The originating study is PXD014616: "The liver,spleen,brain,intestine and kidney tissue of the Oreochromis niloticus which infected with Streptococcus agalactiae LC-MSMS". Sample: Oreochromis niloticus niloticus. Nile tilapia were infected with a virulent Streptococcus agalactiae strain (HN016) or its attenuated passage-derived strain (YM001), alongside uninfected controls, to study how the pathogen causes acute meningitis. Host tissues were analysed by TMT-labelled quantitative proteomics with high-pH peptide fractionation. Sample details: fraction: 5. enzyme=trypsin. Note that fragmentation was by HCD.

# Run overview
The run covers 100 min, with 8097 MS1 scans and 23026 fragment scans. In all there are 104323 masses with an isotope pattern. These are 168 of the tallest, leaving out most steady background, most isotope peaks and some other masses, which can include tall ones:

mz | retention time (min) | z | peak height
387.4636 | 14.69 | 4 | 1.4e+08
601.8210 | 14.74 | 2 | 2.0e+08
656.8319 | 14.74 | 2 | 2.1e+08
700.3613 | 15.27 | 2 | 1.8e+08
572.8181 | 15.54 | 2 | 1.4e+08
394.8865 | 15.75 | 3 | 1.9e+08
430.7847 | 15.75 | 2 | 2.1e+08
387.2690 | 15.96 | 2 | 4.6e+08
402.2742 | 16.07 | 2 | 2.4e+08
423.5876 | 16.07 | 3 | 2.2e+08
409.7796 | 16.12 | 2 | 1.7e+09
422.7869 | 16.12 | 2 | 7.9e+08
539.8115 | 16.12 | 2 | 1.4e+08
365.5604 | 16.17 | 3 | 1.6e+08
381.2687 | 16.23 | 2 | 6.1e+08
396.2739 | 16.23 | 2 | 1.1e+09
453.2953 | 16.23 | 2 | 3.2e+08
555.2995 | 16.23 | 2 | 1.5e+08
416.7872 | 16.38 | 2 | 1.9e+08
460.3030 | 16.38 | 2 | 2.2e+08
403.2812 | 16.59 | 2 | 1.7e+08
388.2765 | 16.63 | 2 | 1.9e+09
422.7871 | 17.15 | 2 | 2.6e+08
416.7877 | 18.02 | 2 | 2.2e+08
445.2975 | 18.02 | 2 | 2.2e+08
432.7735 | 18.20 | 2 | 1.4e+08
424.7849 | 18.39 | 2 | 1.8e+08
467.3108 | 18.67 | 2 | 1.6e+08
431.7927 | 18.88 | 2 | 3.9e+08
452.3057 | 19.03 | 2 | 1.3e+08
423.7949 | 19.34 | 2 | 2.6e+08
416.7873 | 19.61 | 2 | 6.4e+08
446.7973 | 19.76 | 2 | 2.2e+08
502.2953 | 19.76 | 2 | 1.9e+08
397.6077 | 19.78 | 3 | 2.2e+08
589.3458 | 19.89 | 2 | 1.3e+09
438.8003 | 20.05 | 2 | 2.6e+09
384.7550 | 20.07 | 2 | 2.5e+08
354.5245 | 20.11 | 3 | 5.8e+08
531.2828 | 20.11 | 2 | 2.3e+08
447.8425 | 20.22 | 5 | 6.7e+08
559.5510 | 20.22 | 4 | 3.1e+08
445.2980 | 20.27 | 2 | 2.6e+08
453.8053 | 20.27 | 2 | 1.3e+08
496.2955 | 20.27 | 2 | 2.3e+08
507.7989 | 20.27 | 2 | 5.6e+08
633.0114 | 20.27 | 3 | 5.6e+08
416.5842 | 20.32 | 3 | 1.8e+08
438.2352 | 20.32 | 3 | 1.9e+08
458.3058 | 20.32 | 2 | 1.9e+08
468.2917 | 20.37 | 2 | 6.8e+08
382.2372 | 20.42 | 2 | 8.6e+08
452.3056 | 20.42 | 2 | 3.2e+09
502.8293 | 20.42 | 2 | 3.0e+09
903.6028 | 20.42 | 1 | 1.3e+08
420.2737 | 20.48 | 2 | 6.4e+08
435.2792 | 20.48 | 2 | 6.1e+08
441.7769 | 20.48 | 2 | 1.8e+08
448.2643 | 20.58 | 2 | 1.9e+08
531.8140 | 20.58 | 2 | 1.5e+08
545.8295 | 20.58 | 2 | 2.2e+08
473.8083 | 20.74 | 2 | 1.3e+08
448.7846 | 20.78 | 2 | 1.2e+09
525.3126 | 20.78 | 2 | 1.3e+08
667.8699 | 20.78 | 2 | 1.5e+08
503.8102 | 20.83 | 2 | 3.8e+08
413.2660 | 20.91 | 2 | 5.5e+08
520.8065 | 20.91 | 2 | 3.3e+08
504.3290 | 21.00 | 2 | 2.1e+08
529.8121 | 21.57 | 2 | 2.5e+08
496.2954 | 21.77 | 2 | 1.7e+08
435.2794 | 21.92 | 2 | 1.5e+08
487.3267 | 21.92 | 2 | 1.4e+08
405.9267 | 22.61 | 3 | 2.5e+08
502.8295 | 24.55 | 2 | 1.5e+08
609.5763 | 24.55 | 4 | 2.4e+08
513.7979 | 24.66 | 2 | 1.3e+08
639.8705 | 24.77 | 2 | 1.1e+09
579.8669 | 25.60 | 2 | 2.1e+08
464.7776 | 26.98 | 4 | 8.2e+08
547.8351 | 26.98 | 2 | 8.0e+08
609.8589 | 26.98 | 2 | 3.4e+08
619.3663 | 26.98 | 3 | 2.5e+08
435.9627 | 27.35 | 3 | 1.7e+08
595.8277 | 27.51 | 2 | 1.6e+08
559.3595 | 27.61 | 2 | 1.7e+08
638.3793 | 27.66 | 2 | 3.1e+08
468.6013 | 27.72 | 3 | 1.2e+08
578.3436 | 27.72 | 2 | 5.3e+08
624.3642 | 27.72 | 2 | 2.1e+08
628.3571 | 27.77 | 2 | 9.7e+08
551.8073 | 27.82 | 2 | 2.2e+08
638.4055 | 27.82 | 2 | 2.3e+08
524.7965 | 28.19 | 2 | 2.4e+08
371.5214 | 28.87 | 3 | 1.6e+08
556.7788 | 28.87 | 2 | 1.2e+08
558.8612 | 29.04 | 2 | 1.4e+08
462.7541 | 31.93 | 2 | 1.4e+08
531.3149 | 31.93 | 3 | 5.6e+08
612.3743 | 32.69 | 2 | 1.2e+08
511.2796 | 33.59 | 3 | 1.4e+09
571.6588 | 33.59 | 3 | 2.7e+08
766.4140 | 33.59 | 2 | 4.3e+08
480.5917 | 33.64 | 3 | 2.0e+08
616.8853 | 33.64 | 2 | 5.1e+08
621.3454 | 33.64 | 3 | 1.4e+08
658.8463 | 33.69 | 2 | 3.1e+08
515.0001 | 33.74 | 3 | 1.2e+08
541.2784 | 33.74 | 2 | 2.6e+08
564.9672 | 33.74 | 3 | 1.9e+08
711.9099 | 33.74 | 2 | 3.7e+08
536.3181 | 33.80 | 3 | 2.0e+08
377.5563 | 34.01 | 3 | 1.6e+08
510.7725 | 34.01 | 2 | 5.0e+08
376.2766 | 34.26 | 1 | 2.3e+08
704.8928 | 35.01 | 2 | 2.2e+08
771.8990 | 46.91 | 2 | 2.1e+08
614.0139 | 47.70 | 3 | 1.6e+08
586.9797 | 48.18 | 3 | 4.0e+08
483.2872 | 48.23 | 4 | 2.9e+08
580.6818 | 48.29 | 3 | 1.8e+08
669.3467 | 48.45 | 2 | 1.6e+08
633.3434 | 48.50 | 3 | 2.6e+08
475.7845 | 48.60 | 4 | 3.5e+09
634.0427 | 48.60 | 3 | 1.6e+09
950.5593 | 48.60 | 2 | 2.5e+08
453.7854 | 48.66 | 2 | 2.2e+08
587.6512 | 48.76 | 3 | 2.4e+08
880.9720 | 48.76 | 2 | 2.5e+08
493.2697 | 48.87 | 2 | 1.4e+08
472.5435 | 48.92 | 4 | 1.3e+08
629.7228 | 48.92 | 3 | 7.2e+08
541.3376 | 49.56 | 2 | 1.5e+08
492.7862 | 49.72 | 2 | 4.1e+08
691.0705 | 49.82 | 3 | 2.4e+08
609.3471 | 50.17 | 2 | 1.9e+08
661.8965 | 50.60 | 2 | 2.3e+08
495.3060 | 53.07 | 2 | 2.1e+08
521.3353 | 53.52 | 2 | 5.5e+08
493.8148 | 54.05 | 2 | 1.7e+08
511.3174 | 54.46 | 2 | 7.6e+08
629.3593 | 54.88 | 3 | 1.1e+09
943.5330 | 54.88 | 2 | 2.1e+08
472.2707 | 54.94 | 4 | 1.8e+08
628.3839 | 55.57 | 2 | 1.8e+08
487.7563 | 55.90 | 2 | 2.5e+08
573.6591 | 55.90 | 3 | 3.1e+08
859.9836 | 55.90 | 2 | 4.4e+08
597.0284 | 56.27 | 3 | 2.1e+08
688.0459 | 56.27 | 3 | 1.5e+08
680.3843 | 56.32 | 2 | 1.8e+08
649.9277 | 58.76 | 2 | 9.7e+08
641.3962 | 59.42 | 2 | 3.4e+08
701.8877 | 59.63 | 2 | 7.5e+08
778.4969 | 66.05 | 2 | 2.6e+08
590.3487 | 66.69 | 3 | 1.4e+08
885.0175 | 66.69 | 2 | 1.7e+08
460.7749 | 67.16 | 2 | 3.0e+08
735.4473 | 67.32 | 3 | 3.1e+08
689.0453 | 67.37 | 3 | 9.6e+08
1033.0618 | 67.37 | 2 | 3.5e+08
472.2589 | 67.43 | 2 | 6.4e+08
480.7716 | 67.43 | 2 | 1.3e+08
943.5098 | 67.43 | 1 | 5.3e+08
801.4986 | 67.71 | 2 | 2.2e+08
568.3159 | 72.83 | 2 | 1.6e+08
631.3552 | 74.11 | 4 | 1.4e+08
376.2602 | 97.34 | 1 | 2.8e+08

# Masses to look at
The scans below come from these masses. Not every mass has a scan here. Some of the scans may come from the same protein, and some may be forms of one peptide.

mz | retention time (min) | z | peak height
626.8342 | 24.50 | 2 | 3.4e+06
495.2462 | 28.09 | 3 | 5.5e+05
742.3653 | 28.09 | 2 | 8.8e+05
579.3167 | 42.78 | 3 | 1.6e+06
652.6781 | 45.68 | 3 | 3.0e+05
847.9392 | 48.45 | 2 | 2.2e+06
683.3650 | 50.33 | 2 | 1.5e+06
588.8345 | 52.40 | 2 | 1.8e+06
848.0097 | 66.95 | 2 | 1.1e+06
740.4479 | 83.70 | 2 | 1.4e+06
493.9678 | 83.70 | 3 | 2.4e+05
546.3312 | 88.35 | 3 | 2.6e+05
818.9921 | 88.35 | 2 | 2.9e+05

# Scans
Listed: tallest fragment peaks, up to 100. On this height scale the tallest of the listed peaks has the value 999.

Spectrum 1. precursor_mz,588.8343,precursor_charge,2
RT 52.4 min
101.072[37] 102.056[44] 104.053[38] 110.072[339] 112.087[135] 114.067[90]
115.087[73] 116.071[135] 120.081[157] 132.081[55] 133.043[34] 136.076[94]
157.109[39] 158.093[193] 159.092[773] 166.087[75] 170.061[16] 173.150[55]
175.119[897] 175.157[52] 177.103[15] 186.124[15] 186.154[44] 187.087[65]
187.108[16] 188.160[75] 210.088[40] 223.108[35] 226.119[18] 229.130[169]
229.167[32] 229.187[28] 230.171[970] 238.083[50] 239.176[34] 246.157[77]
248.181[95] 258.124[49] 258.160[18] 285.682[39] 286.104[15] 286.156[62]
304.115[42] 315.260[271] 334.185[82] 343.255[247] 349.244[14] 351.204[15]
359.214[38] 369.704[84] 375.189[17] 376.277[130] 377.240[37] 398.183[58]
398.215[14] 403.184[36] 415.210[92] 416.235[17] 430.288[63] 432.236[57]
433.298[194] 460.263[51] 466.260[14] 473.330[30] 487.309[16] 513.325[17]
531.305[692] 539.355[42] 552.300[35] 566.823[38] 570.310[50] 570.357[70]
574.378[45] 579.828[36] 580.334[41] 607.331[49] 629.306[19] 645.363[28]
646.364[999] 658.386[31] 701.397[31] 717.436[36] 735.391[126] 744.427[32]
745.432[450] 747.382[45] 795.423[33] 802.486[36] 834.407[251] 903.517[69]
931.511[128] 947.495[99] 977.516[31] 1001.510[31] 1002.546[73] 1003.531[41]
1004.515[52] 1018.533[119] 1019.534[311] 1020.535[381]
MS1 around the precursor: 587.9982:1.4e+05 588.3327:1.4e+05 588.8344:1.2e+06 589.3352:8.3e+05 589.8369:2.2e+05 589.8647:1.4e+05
Likeliest peptide: (tmt)-ISTDVWAR
Confidence in the match: 99%
Ion assignments: immonium R-NH3 = 112.087, y1-H2O = 157.109, y1-NH3 = 158.093, immonium W = 159.092, y1 = 175.119, y2-NH3 = 229.130, cleaved tag = 230.171, y2 = 246.157, internal WA = 258.124, internal VW-CO = 258.160, internal STD-H2O = 286.104, internal VW = 286.156, internal STD = 304.115, a1 = 315.260, b1 = 343.255, internal STDV = 403.184, y3-NH3 = 415.210, b2 = 430.288, y3 = 432.236, b3-H2O = 513.325, y4 = 531.305, precursor-H2O++ = 579.828, precursor-H2O++ iso1 = 580.334, y5-NH3 = 629.306, b4 = 646.364, a5 = 717.436, b5 = 745.432, y6 = 747.382, y7 = 834.407, a6 = 903.517, b6 = 931.511, b7 = 1002.546

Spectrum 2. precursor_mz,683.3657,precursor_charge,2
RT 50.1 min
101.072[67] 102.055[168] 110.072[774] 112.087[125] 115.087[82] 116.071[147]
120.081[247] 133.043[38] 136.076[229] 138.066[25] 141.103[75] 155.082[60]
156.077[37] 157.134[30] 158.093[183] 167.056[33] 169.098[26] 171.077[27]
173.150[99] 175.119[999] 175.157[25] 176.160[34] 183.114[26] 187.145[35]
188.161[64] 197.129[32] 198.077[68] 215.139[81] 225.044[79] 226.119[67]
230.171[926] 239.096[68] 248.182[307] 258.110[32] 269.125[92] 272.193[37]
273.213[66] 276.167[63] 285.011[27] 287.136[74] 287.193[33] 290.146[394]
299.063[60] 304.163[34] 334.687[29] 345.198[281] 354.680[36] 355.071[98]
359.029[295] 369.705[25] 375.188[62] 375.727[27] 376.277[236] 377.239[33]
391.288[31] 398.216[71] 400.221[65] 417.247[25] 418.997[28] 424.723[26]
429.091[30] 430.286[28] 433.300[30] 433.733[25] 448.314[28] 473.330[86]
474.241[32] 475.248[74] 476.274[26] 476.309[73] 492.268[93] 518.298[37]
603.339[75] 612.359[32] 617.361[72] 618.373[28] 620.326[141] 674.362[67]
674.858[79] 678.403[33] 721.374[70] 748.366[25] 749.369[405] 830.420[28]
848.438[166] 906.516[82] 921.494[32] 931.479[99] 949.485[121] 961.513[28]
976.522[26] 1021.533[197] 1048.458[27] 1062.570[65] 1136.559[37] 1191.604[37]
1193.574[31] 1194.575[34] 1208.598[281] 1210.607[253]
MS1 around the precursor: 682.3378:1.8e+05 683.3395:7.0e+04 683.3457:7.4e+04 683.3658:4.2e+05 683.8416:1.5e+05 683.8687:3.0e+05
Likeliest peptide: (tmt)-DFQEVTLER
Confidence in the match: 99%
Ion assignments: immonium Q = 101.072, immonium E = 102.055, immonium R-NH3 = 112.087, immonium F = 120.081, y1-NH3 = 158.093, y1 = 175.119, cleaved tag = 230.171, y2-NH3 = 287.136, y2 = 304.163, b1 = 345.198, y3-NH3 = 400.221, y3 = 417.247, b2 = 492.268, y4 = 518.298, y5 = 617.361, b3 = 620.326, precursor-H2O++ = 674.362, precursor-NH3++ = 674.858, a4 = 721.374, b4 = 749.369, b5-H2O = 830.420, b5 = 848.438, a6 = 921.494, b6-H2O = 931.479, b6 = 949.485, y8 = 1021.533, b7 = 1062.570, b8 = 1191.604

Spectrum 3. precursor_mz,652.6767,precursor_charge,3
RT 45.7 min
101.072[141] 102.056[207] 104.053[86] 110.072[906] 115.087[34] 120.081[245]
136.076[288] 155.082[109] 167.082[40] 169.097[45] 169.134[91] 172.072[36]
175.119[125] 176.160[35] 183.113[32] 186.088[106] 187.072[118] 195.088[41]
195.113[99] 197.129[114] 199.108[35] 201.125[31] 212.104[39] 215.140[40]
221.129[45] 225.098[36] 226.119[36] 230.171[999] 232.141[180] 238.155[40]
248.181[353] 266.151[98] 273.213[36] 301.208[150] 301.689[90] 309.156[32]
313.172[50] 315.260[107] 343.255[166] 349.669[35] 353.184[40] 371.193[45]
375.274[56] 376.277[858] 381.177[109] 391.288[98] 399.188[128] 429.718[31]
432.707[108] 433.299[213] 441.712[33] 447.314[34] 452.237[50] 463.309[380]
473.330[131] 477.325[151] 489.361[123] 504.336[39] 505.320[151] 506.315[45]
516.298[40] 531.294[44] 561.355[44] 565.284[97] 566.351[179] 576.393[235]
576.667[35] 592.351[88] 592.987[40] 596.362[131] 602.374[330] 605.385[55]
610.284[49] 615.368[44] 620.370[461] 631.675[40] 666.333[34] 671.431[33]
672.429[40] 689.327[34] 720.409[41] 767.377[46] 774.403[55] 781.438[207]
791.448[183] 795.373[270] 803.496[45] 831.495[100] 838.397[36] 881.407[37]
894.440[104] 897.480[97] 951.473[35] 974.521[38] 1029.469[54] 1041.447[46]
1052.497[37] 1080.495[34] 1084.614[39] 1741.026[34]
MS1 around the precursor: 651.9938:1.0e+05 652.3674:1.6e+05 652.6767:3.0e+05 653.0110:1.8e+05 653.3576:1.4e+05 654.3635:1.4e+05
Likeliest peptide: no confident match

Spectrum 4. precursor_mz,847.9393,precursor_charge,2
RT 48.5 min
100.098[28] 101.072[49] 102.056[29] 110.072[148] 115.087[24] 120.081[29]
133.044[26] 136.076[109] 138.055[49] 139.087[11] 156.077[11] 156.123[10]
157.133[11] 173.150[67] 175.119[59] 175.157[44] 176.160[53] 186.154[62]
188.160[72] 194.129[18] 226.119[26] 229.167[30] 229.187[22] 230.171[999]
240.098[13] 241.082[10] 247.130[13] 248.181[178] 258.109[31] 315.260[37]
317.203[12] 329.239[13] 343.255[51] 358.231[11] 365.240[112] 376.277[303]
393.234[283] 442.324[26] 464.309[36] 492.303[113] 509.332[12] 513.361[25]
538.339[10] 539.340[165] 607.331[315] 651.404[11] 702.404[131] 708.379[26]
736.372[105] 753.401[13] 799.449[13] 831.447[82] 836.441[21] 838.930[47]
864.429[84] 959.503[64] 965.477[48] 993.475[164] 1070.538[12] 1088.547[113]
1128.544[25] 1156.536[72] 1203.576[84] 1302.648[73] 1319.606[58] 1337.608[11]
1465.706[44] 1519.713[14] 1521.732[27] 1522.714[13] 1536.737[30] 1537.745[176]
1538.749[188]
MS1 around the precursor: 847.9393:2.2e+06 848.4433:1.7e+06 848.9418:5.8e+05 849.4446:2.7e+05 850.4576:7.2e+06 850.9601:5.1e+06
Likeliest peptide: (tmt)-YVDEQEYYK(tmt)
Confidence in the match: 99%
Ion assignments: immonium Q = 101.072, immonium E = 102.056, immonium Y = 136.076, cleaved tag = 230.171, internal EQ-H2O = 240.098, internal EQ = 258.109, a1 = 365.240, y1 = 376.277, b1 = 393.234, a2 = 464.309, b2 = 492.303, y2 = 539.340, b3 = 607.331, y3 = 702.404, a4 = 708.379, b4 = 736.372, y4 = 831.447, a5 = 836.441, precursor-H2O++ = 838.930, b5 = 864.429, y5 = 959.503, a6 = 965.477, b6 = 993.475, y6-H2O = 1070.538, y6 = 1088.547, a7 = 1128.544, b7 = 1156.536, y7 = 1203.576, y8 = 1302.648, b8 = 1319.606

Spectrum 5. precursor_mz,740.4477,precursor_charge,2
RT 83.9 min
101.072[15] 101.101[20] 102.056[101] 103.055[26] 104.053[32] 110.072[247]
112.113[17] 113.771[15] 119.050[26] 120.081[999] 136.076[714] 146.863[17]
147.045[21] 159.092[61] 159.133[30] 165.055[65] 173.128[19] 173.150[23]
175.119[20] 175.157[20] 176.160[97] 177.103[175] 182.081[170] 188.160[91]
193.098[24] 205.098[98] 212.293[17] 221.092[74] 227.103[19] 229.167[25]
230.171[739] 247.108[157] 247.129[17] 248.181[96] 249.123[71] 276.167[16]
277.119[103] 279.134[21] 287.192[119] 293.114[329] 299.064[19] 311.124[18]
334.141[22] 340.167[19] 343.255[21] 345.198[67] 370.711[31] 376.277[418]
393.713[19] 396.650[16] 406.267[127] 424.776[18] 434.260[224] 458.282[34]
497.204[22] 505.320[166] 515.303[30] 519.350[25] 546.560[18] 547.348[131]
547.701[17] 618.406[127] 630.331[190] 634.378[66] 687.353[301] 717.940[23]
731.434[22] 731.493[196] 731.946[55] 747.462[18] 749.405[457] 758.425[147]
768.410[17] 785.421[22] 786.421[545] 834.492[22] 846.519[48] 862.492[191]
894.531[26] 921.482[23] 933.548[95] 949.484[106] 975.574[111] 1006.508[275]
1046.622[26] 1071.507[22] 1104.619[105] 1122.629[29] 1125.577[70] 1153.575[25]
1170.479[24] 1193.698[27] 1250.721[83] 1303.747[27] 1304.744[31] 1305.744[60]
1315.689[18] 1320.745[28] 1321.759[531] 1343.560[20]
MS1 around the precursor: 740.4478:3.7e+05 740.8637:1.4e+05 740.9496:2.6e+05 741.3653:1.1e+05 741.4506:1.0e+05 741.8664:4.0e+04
Likeliest peptide: (tmt)-GFLSDLLEK(tmt)
Confidence in the match: 99%
Ion assignments: immonium E = 102.056, immonium F = 120.081, cleaved tag = 230.171, b1 = 287.192, y1 = 376.277, a2 = 406.267, b2 = 434.260, y2 = 505.320, y7-NH3++ = 515.303, a3 = 519.350, b3 = 547.348, y3 = 618.406, b4 = 634.378, precursor-H2O++ = 731.434, y4 = 731.493, b5 = 749.405, a6 = 834.492, y5 = 846.519, b6 = 862.492, y6 = 933.548, b7 = 975.574, y7 = 1046.622, b8 = 1104.619, y8 = 1193.698

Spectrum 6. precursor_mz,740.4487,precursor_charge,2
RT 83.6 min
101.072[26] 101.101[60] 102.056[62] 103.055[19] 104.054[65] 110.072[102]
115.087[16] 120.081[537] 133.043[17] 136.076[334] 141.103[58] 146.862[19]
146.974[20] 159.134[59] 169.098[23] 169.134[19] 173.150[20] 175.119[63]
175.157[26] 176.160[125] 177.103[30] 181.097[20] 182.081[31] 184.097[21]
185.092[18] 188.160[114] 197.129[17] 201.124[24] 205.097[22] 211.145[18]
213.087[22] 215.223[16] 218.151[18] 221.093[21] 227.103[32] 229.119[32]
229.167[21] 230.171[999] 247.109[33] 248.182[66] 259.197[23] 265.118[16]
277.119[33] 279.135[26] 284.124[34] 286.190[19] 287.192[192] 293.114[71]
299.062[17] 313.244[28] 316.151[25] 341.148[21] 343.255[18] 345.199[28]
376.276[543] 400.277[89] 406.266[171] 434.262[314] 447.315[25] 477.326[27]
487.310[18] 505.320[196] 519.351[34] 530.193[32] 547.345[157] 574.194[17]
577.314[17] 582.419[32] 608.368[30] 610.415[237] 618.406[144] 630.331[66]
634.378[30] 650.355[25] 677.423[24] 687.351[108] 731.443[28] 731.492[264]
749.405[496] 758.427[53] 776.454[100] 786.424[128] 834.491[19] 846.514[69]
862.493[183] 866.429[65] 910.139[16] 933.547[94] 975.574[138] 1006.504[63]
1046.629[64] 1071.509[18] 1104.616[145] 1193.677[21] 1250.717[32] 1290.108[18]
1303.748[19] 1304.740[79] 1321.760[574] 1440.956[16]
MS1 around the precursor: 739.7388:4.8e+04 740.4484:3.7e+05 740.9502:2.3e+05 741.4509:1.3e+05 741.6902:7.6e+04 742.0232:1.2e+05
Same precursor as scan 5 and at about the same time. The peaks in common include that scan's b8, y1, y2, y3, y4, y5, y6 and y7.
Likeliest peptide: (tmt)-GFLSDLLEK(tmt)
Confidence in the match: 99%
Ion assignments: immonium E = 102.056, immonium F = 120.081, internal LS = 201.124, internal DL = 229.119, cleaved tag = 230.171, a1 = 259.197, b1 = 287.192, internal LSD = 316.151, y1 = 376.276, a2 = 406.266, b2 = 434.262, y2-H2O = 487.310, y2 = 505.320, a3 = 519.351, b3 = 547.345, y3 = 618.406, b4 = 634.378, precursor-H2O++ = 731.443, y4 = 731.492, b5 = 749.405, a6 = 834.491, y5 = 846.514, b6 = 862.493, y6 = 933.547, b7 = 975.574, y7 = 1046.629, b8 = 1104.616

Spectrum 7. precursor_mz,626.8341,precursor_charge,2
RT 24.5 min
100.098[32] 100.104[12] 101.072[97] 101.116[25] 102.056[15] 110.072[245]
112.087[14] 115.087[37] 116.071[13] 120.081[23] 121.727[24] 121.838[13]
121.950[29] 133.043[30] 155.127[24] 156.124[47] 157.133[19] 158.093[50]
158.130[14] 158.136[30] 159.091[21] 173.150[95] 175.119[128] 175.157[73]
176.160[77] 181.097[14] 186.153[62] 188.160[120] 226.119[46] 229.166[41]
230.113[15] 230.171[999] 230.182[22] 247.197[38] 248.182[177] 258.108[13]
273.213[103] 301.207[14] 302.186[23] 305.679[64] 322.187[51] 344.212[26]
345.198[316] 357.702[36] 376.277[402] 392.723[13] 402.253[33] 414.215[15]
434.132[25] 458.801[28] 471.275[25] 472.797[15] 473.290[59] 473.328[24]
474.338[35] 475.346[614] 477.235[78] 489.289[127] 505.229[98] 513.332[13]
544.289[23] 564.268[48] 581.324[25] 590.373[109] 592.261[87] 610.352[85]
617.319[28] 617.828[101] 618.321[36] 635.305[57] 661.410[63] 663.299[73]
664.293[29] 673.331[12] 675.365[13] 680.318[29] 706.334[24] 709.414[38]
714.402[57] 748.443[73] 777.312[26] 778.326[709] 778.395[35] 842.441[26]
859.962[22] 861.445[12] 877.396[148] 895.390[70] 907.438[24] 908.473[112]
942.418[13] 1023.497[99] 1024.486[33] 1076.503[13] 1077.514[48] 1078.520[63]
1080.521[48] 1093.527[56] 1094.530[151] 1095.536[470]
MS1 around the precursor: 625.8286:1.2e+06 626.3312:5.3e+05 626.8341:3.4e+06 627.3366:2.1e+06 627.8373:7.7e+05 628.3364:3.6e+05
Likeliest peptide: (tmt)-DC(cam)SADVK(tmt)
Confidence in the match: 99%
Ion assignments: immonium C(cam) = 133.043, cleaved tag = 230.171, b1 = 345.198, y1 = 376.277, internal C(cam)SAD = 434.132, y2 = 475.346, a2 = 477.235, b2 = 505.229, a3 = 564.268, y3 = 590.373, b3 = 592.261, precursor-H2O++ = 617.828, precursor-NH3++ = 618.321, a4 = 635.305, y4 = 661.410, b4 = 663.299, y5 = 748.443, b5 = 778.326, b6 = 877.396, y6 = 908.473

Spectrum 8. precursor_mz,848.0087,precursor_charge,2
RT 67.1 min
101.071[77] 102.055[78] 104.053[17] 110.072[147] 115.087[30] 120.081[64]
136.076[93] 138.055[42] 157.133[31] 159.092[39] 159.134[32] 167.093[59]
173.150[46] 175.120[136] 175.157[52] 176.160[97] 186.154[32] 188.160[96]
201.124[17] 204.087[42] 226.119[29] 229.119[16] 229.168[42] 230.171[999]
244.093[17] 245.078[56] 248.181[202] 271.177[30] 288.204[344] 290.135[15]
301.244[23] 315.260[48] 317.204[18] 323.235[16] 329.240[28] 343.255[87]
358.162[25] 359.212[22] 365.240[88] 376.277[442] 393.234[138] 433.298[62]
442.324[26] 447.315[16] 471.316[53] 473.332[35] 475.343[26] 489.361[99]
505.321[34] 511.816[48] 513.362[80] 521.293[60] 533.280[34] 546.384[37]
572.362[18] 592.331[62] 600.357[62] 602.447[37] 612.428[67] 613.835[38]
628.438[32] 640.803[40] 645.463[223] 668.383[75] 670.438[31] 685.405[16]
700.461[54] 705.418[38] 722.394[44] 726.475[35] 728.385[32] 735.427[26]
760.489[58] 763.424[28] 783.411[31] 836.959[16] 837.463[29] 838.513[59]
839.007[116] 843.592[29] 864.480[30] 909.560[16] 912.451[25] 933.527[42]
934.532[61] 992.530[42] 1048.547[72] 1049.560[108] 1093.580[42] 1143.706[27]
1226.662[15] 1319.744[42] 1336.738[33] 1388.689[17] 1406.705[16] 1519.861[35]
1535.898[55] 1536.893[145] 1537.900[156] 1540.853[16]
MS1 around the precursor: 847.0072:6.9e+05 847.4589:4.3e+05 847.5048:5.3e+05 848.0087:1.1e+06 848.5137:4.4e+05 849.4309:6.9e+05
Likeliest peptide: (tmt)-LQEYTQTILK(tmt)
Confidence in the match: 99%
Ion assignments: immonium Q = 101.071, immonium E = 102.055, immonium Y = 136.076, cleaved tag = 230.171, a1 = 315.260, b1 = 343.255, y1 = 376.277, b2 = 471.316, y2 = 489.361, a3 = 572.362, b3 = 600.357, y3 = 602.447, y9-NH3++ = 668.383, a4 = 735.427, b4 = 763.424, precursor-H2O++ = 839.007, b5 = 864.480, b6 = 992.530, b7 = 1093.580, b9 = 1319.744

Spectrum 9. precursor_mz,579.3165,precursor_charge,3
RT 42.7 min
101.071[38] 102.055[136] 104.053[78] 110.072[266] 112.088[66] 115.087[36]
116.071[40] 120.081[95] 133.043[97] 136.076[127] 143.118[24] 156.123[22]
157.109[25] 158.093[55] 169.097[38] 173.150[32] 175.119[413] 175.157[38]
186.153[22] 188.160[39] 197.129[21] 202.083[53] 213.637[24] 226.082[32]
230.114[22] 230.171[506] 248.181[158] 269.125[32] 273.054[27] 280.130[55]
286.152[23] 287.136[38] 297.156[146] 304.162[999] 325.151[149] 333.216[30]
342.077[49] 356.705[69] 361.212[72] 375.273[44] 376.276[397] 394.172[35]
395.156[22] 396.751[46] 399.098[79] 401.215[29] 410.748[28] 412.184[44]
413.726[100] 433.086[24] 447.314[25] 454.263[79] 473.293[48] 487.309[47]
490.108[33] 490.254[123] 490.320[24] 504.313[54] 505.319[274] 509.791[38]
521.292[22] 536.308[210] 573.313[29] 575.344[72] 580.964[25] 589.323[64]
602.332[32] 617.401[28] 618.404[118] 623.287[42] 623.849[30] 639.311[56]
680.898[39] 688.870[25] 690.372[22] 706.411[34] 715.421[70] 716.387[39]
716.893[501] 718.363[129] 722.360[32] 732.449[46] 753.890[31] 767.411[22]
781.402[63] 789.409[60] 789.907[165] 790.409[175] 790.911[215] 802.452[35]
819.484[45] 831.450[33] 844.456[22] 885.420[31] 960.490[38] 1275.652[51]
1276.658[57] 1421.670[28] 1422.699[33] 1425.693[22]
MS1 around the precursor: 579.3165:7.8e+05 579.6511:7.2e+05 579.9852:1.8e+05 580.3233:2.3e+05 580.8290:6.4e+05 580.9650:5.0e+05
Likeliest peptide: (tmt)-MEVELEK(tmt)DER
Confidence in the match: 99%
Ion assignments: immonium E = 102.055, immonium M = 104.053, immonium R-NH3 = 112.088, y1-H2O = 157.109, y1-NH3 = 158.093, y1 = 175.119, cleaved tag = 230.171, y2-H2O = 286.152, y2-NH3 = 287.136, y2 = 304.162, a1 = 333.216, b1 = 361.212, b2 = 490.254, y6++ = 509.791, precursor-H2O+++ = 573.313, b3 = 589.323, internal EK(tmt)D = 602.332, y8++ = 623.849, a4 = 690.372, internal LEK(tmt)D = 715.421, b8++ = 716.893, b4 = 718.363, b5 = 831.450, b6 = 960.490

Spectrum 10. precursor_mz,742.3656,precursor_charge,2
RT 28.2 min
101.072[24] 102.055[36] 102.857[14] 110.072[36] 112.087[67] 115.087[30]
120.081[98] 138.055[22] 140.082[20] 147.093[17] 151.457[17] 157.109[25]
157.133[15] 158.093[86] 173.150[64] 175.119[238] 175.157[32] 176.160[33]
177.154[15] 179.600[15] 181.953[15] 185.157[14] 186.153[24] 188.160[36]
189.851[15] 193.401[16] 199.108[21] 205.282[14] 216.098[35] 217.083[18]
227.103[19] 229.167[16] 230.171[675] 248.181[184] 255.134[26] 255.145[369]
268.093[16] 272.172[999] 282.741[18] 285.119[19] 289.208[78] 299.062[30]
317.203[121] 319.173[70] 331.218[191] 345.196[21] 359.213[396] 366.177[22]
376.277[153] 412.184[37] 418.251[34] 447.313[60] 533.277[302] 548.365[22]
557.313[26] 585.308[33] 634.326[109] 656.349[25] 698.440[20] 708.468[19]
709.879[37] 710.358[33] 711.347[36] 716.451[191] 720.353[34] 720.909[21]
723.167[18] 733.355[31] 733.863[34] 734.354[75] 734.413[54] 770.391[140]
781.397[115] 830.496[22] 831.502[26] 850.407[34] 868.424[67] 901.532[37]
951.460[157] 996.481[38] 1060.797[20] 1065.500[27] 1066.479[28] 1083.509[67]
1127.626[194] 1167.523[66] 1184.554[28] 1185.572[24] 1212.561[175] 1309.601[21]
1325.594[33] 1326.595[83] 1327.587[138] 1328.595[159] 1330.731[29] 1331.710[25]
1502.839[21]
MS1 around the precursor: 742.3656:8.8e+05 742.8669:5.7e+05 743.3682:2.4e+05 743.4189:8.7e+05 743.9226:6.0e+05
Likeliest peptide: (tmt)-STDTFSQSEPR
Confidence in the match: 99%
Ion assignments: immonium Q = 101.072, immonium E = 102.055, immonium R-NH3 = 112.087, immonium F = 120.081, y1-H2O = 157.109, y1-NH3 = 158.093, y1 = 175.119, internal EP-CO = 199.108, internal SQ = 216.098, internal TD = 217.083, internal EP = 227.103, cleaved tag = 230.171, y2-NH3 = 255.145, y2 = 272.172, a1 = 289.208, b1 = 317.203, b2 = 418.251, b3 = 533.277, b4 = 634.326, precursor-H2O++ = 733.355, precursor-NH3++ = 733.863, b5 = 781.397, y7 = 850.407, b6 = 868.424, y8 = 951.460, b7 = 996.481, b8-H2O = 1065.500, y9 = 1066.479, b8 = 1083.509, y10 = 1167.523, b9 = 1212.561, b10 = 1309.601

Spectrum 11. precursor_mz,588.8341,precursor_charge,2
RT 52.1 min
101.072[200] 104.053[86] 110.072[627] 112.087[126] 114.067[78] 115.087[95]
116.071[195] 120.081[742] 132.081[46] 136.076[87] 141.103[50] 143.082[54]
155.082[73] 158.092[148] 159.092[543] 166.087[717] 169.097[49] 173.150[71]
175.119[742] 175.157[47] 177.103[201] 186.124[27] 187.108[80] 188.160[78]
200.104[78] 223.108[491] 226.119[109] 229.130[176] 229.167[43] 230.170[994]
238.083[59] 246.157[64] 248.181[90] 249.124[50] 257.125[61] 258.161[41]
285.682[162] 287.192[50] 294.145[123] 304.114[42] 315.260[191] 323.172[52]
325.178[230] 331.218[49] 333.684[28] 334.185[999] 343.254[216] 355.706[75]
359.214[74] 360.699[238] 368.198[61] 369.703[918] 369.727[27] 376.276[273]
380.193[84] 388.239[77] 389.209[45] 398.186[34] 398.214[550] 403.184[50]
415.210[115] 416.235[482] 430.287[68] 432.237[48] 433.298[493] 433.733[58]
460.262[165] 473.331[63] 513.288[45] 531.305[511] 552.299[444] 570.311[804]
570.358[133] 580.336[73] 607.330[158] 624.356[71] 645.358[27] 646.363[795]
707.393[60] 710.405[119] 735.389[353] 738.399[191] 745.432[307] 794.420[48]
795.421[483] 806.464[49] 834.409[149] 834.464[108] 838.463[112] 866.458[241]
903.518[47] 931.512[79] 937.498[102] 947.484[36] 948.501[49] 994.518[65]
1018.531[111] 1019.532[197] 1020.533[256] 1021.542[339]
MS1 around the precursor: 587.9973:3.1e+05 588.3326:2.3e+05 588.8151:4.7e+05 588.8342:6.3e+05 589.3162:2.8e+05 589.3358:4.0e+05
The same precursor as scan 1 and at about the same time. The peaks in common include scan 1's b4, b5, b6, y1, y2, y3, y4 and y7.
Likeliest peptide: (tmt)-ISTDVWAR
Confidence in the match: 99%
Ion assignments: immonium R-NH3 = 112.087, y1-NH3 = 158.092, immonium W = 159.092, y1 = 175.119, y2-NH3 = 229.130, cleaved tag = 230.170, y2 = 246.157, internal STD = 304.114, a1 = 315.260, b1 = 343.254, internal STDV = 403.184, y3-NH3 = 415.210, b2 = 430.287, y3 = 432.237, y4 = 531.305, b4 = 646.363, b5 = 745.432, y7 = 834.409, a6 = 903.518, b6 = 931.512

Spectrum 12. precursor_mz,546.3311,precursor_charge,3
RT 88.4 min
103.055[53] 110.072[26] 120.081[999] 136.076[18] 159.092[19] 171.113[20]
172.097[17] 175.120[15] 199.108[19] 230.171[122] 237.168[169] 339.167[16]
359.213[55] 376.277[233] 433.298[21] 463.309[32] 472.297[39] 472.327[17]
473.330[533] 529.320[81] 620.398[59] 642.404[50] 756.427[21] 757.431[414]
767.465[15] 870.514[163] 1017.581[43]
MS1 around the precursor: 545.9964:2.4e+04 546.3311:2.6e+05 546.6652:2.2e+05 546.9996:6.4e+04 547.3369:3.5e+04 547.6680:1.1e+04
Likeliest peptide: (tmt)-EIGLDLFFPK(tmt)
Confidence in the match: 99%
Ion assignments: immonium F = 120.081, internal IG = 171.113, cleaved tag = 230.171, y2++ = 237.168, b1 = 359.213, y1 = 376.277, b2 = 472.297, y2 = 473.330, b3 = 529.320, y3 = 620.398, b4 = 642.404, b5 = 757.431, y4 = 767.465, b6 = 870.514, b7 = 1017.581

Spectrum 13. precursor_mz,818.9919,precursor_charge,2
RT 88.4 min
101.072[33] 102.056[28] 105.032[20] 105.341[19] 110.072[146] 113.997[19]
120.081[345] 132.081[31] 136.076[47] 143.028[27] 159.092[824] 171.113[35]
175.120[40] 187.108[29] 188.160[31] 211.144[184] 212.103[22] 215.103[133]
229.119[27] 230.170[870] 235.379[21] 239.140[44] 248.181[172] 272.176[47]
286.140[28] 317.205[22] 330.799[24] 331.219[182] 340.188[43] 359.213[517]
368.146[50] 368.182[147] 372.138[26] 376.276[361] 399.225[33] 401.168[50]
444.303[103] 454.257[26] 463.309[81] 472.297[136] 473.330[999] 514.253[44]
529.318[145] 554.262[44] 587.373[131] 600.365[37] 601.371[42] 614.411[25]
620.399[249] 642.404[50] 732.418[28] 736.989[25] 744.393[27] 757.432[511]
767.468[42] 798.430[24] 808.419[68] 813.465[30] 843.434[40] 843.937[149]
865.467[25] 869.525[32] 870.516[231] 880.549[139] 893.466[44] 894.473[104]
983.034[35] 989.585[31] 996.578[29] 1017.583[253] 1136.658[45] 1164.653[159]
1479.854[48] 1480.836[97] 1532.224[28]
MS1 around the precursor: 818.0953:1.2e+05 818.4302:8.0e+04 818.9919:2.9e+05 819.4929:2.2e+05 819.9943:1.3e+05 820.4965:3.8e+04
The same neutral mass as scan 12, at another charge and at about the same time. The peaks in common include scan 12's b4, b5, b6, b7, y1, y2, y3 and y4.
Likeliest peptide: (tmt)-EIGLDLFFPK(tmt)
Confidence in the match: 99%
Ion assignments: immonium E = 102.056, immonium F = 120.081, internal IG = 171.113, internal LD = 229.119, cleaved tag = 230.170, internal GLD = 286.140, a1 = 331.219, b1 = 359.213, y1 = 376.276, internal IGLD = 399.225, a2 = 444.303, b2 = 472.297, y2 = 473.330, b3 = 529.318, a4 = 614.411, y3 = 620.399, b4 = 642.404, b5 = 757.432, y4 = 767.468, b6 = 870.516, y5 = 880.549, a7 = 989.585, b7 = 1017.583, a8 = 1136.658, b8 = 1164.653

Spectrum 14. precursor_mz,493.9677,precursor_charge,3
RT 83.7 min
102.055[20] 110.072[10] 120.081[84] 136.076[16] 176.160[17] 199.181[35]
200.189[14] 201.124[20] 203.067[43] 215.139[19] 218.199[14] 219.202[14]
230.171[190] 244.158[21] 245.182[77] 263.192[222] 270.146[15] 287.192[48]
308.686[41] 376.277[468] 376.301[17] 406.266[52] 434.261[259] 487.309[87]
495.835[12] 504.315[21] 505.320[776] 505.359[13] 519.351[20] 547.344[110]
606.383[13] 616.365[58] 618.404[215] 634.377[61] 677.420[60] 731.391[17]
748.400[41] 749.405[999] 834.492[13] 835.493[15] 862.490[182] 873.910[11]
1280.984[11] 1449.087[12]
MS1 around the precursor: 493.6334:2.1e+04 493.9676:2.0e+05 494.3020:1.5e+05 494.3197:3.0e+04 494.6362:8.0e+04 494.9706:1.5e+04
Same neutral mass as scan 5, in a different charge state and at about the same time. Shared peaks include that scan's b2, b3, b4, b5, b6, y1, y2 and y3.
Likeliest peptide: (tmt)-GFLSDLLEK(tmt)
Confidence in the match: 99%
Ion assignments: immonium E = 102.055, immonium F = 120.081, internal LS = 201.124, internal SD = 203.067, cleaved tag = 230.171, y2-H2O++ = 244.158, b1 = 287.192, y1 = 376.277, a2 = 406.266, b2 = 434.261, y2-H2O = 487.309, y2 = 505.320, a3 = 519.351, b3 = 547.344, a4 = 606.383, b4-H2O = 616.365, y3 = 618.404, b4 = 634.377, b5-H2O = 731.391, b5 = 749.405, a6 = 834.492, b6 = 862.490

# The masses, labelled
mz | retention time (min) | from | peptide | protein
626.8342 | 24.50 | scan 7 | (tmt)-DC(cam)SADVK(tmt) | PTK2B
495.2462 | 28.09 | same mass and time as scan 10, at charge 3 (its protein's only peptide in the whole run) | (tmt)-STDTFSQSEPR | NAA38 (rests on one peptide)
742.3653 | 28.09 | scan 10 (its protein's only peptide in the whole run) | (tmt)-STDTFSQSEPR | NAA38 (rests on one peptide)
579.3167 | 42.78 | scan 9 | (tmt)-MEVELEK(tmt)DER | PTK2B
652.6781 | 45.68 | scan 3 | not assigned | -
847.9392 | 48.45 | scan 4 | (tmt)-YVDEQEYYK(tmt) | PTK2B
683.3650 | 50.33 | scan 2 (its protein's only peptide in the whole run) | (tmt)-DFQEVTLER | NARF (rests on one peptide)
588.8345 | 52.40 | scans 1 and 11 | (tmt)-ISTDVWAR | EIF4A3
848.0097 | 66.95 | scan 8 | (tmt)-LQEYTQTILK(tmt) | CALB2
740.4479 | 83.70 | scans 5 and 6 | (tmt)-GFLSDLLEK(tmt) | CALB2
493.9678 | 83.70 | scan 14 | (tmt)-GFLSDLLEK(tmt) | CALB2
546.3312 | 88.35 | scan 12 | (tmt)-EIGLDLFFPK(tmt) | PTK2B
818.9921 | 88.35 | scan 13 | (tmt)-EIGLDLFFPK(tmt) | PTK2B

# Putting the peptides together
- Scans 4, 7, 9, 12 and 13: 4 peptides of non-specific protein-tyrosine kinase (PTK2B, A0A669EUF7). These scans cover residues 205-214, 443-449, 554-562 and 666-675 of its 952 residues.
- Scans 5, 6, 8 and 14: 2 peptides of Calretinin (CALB2, I3JYT1). These scans cover residues 134-142 and 152-161 of its 271 residues.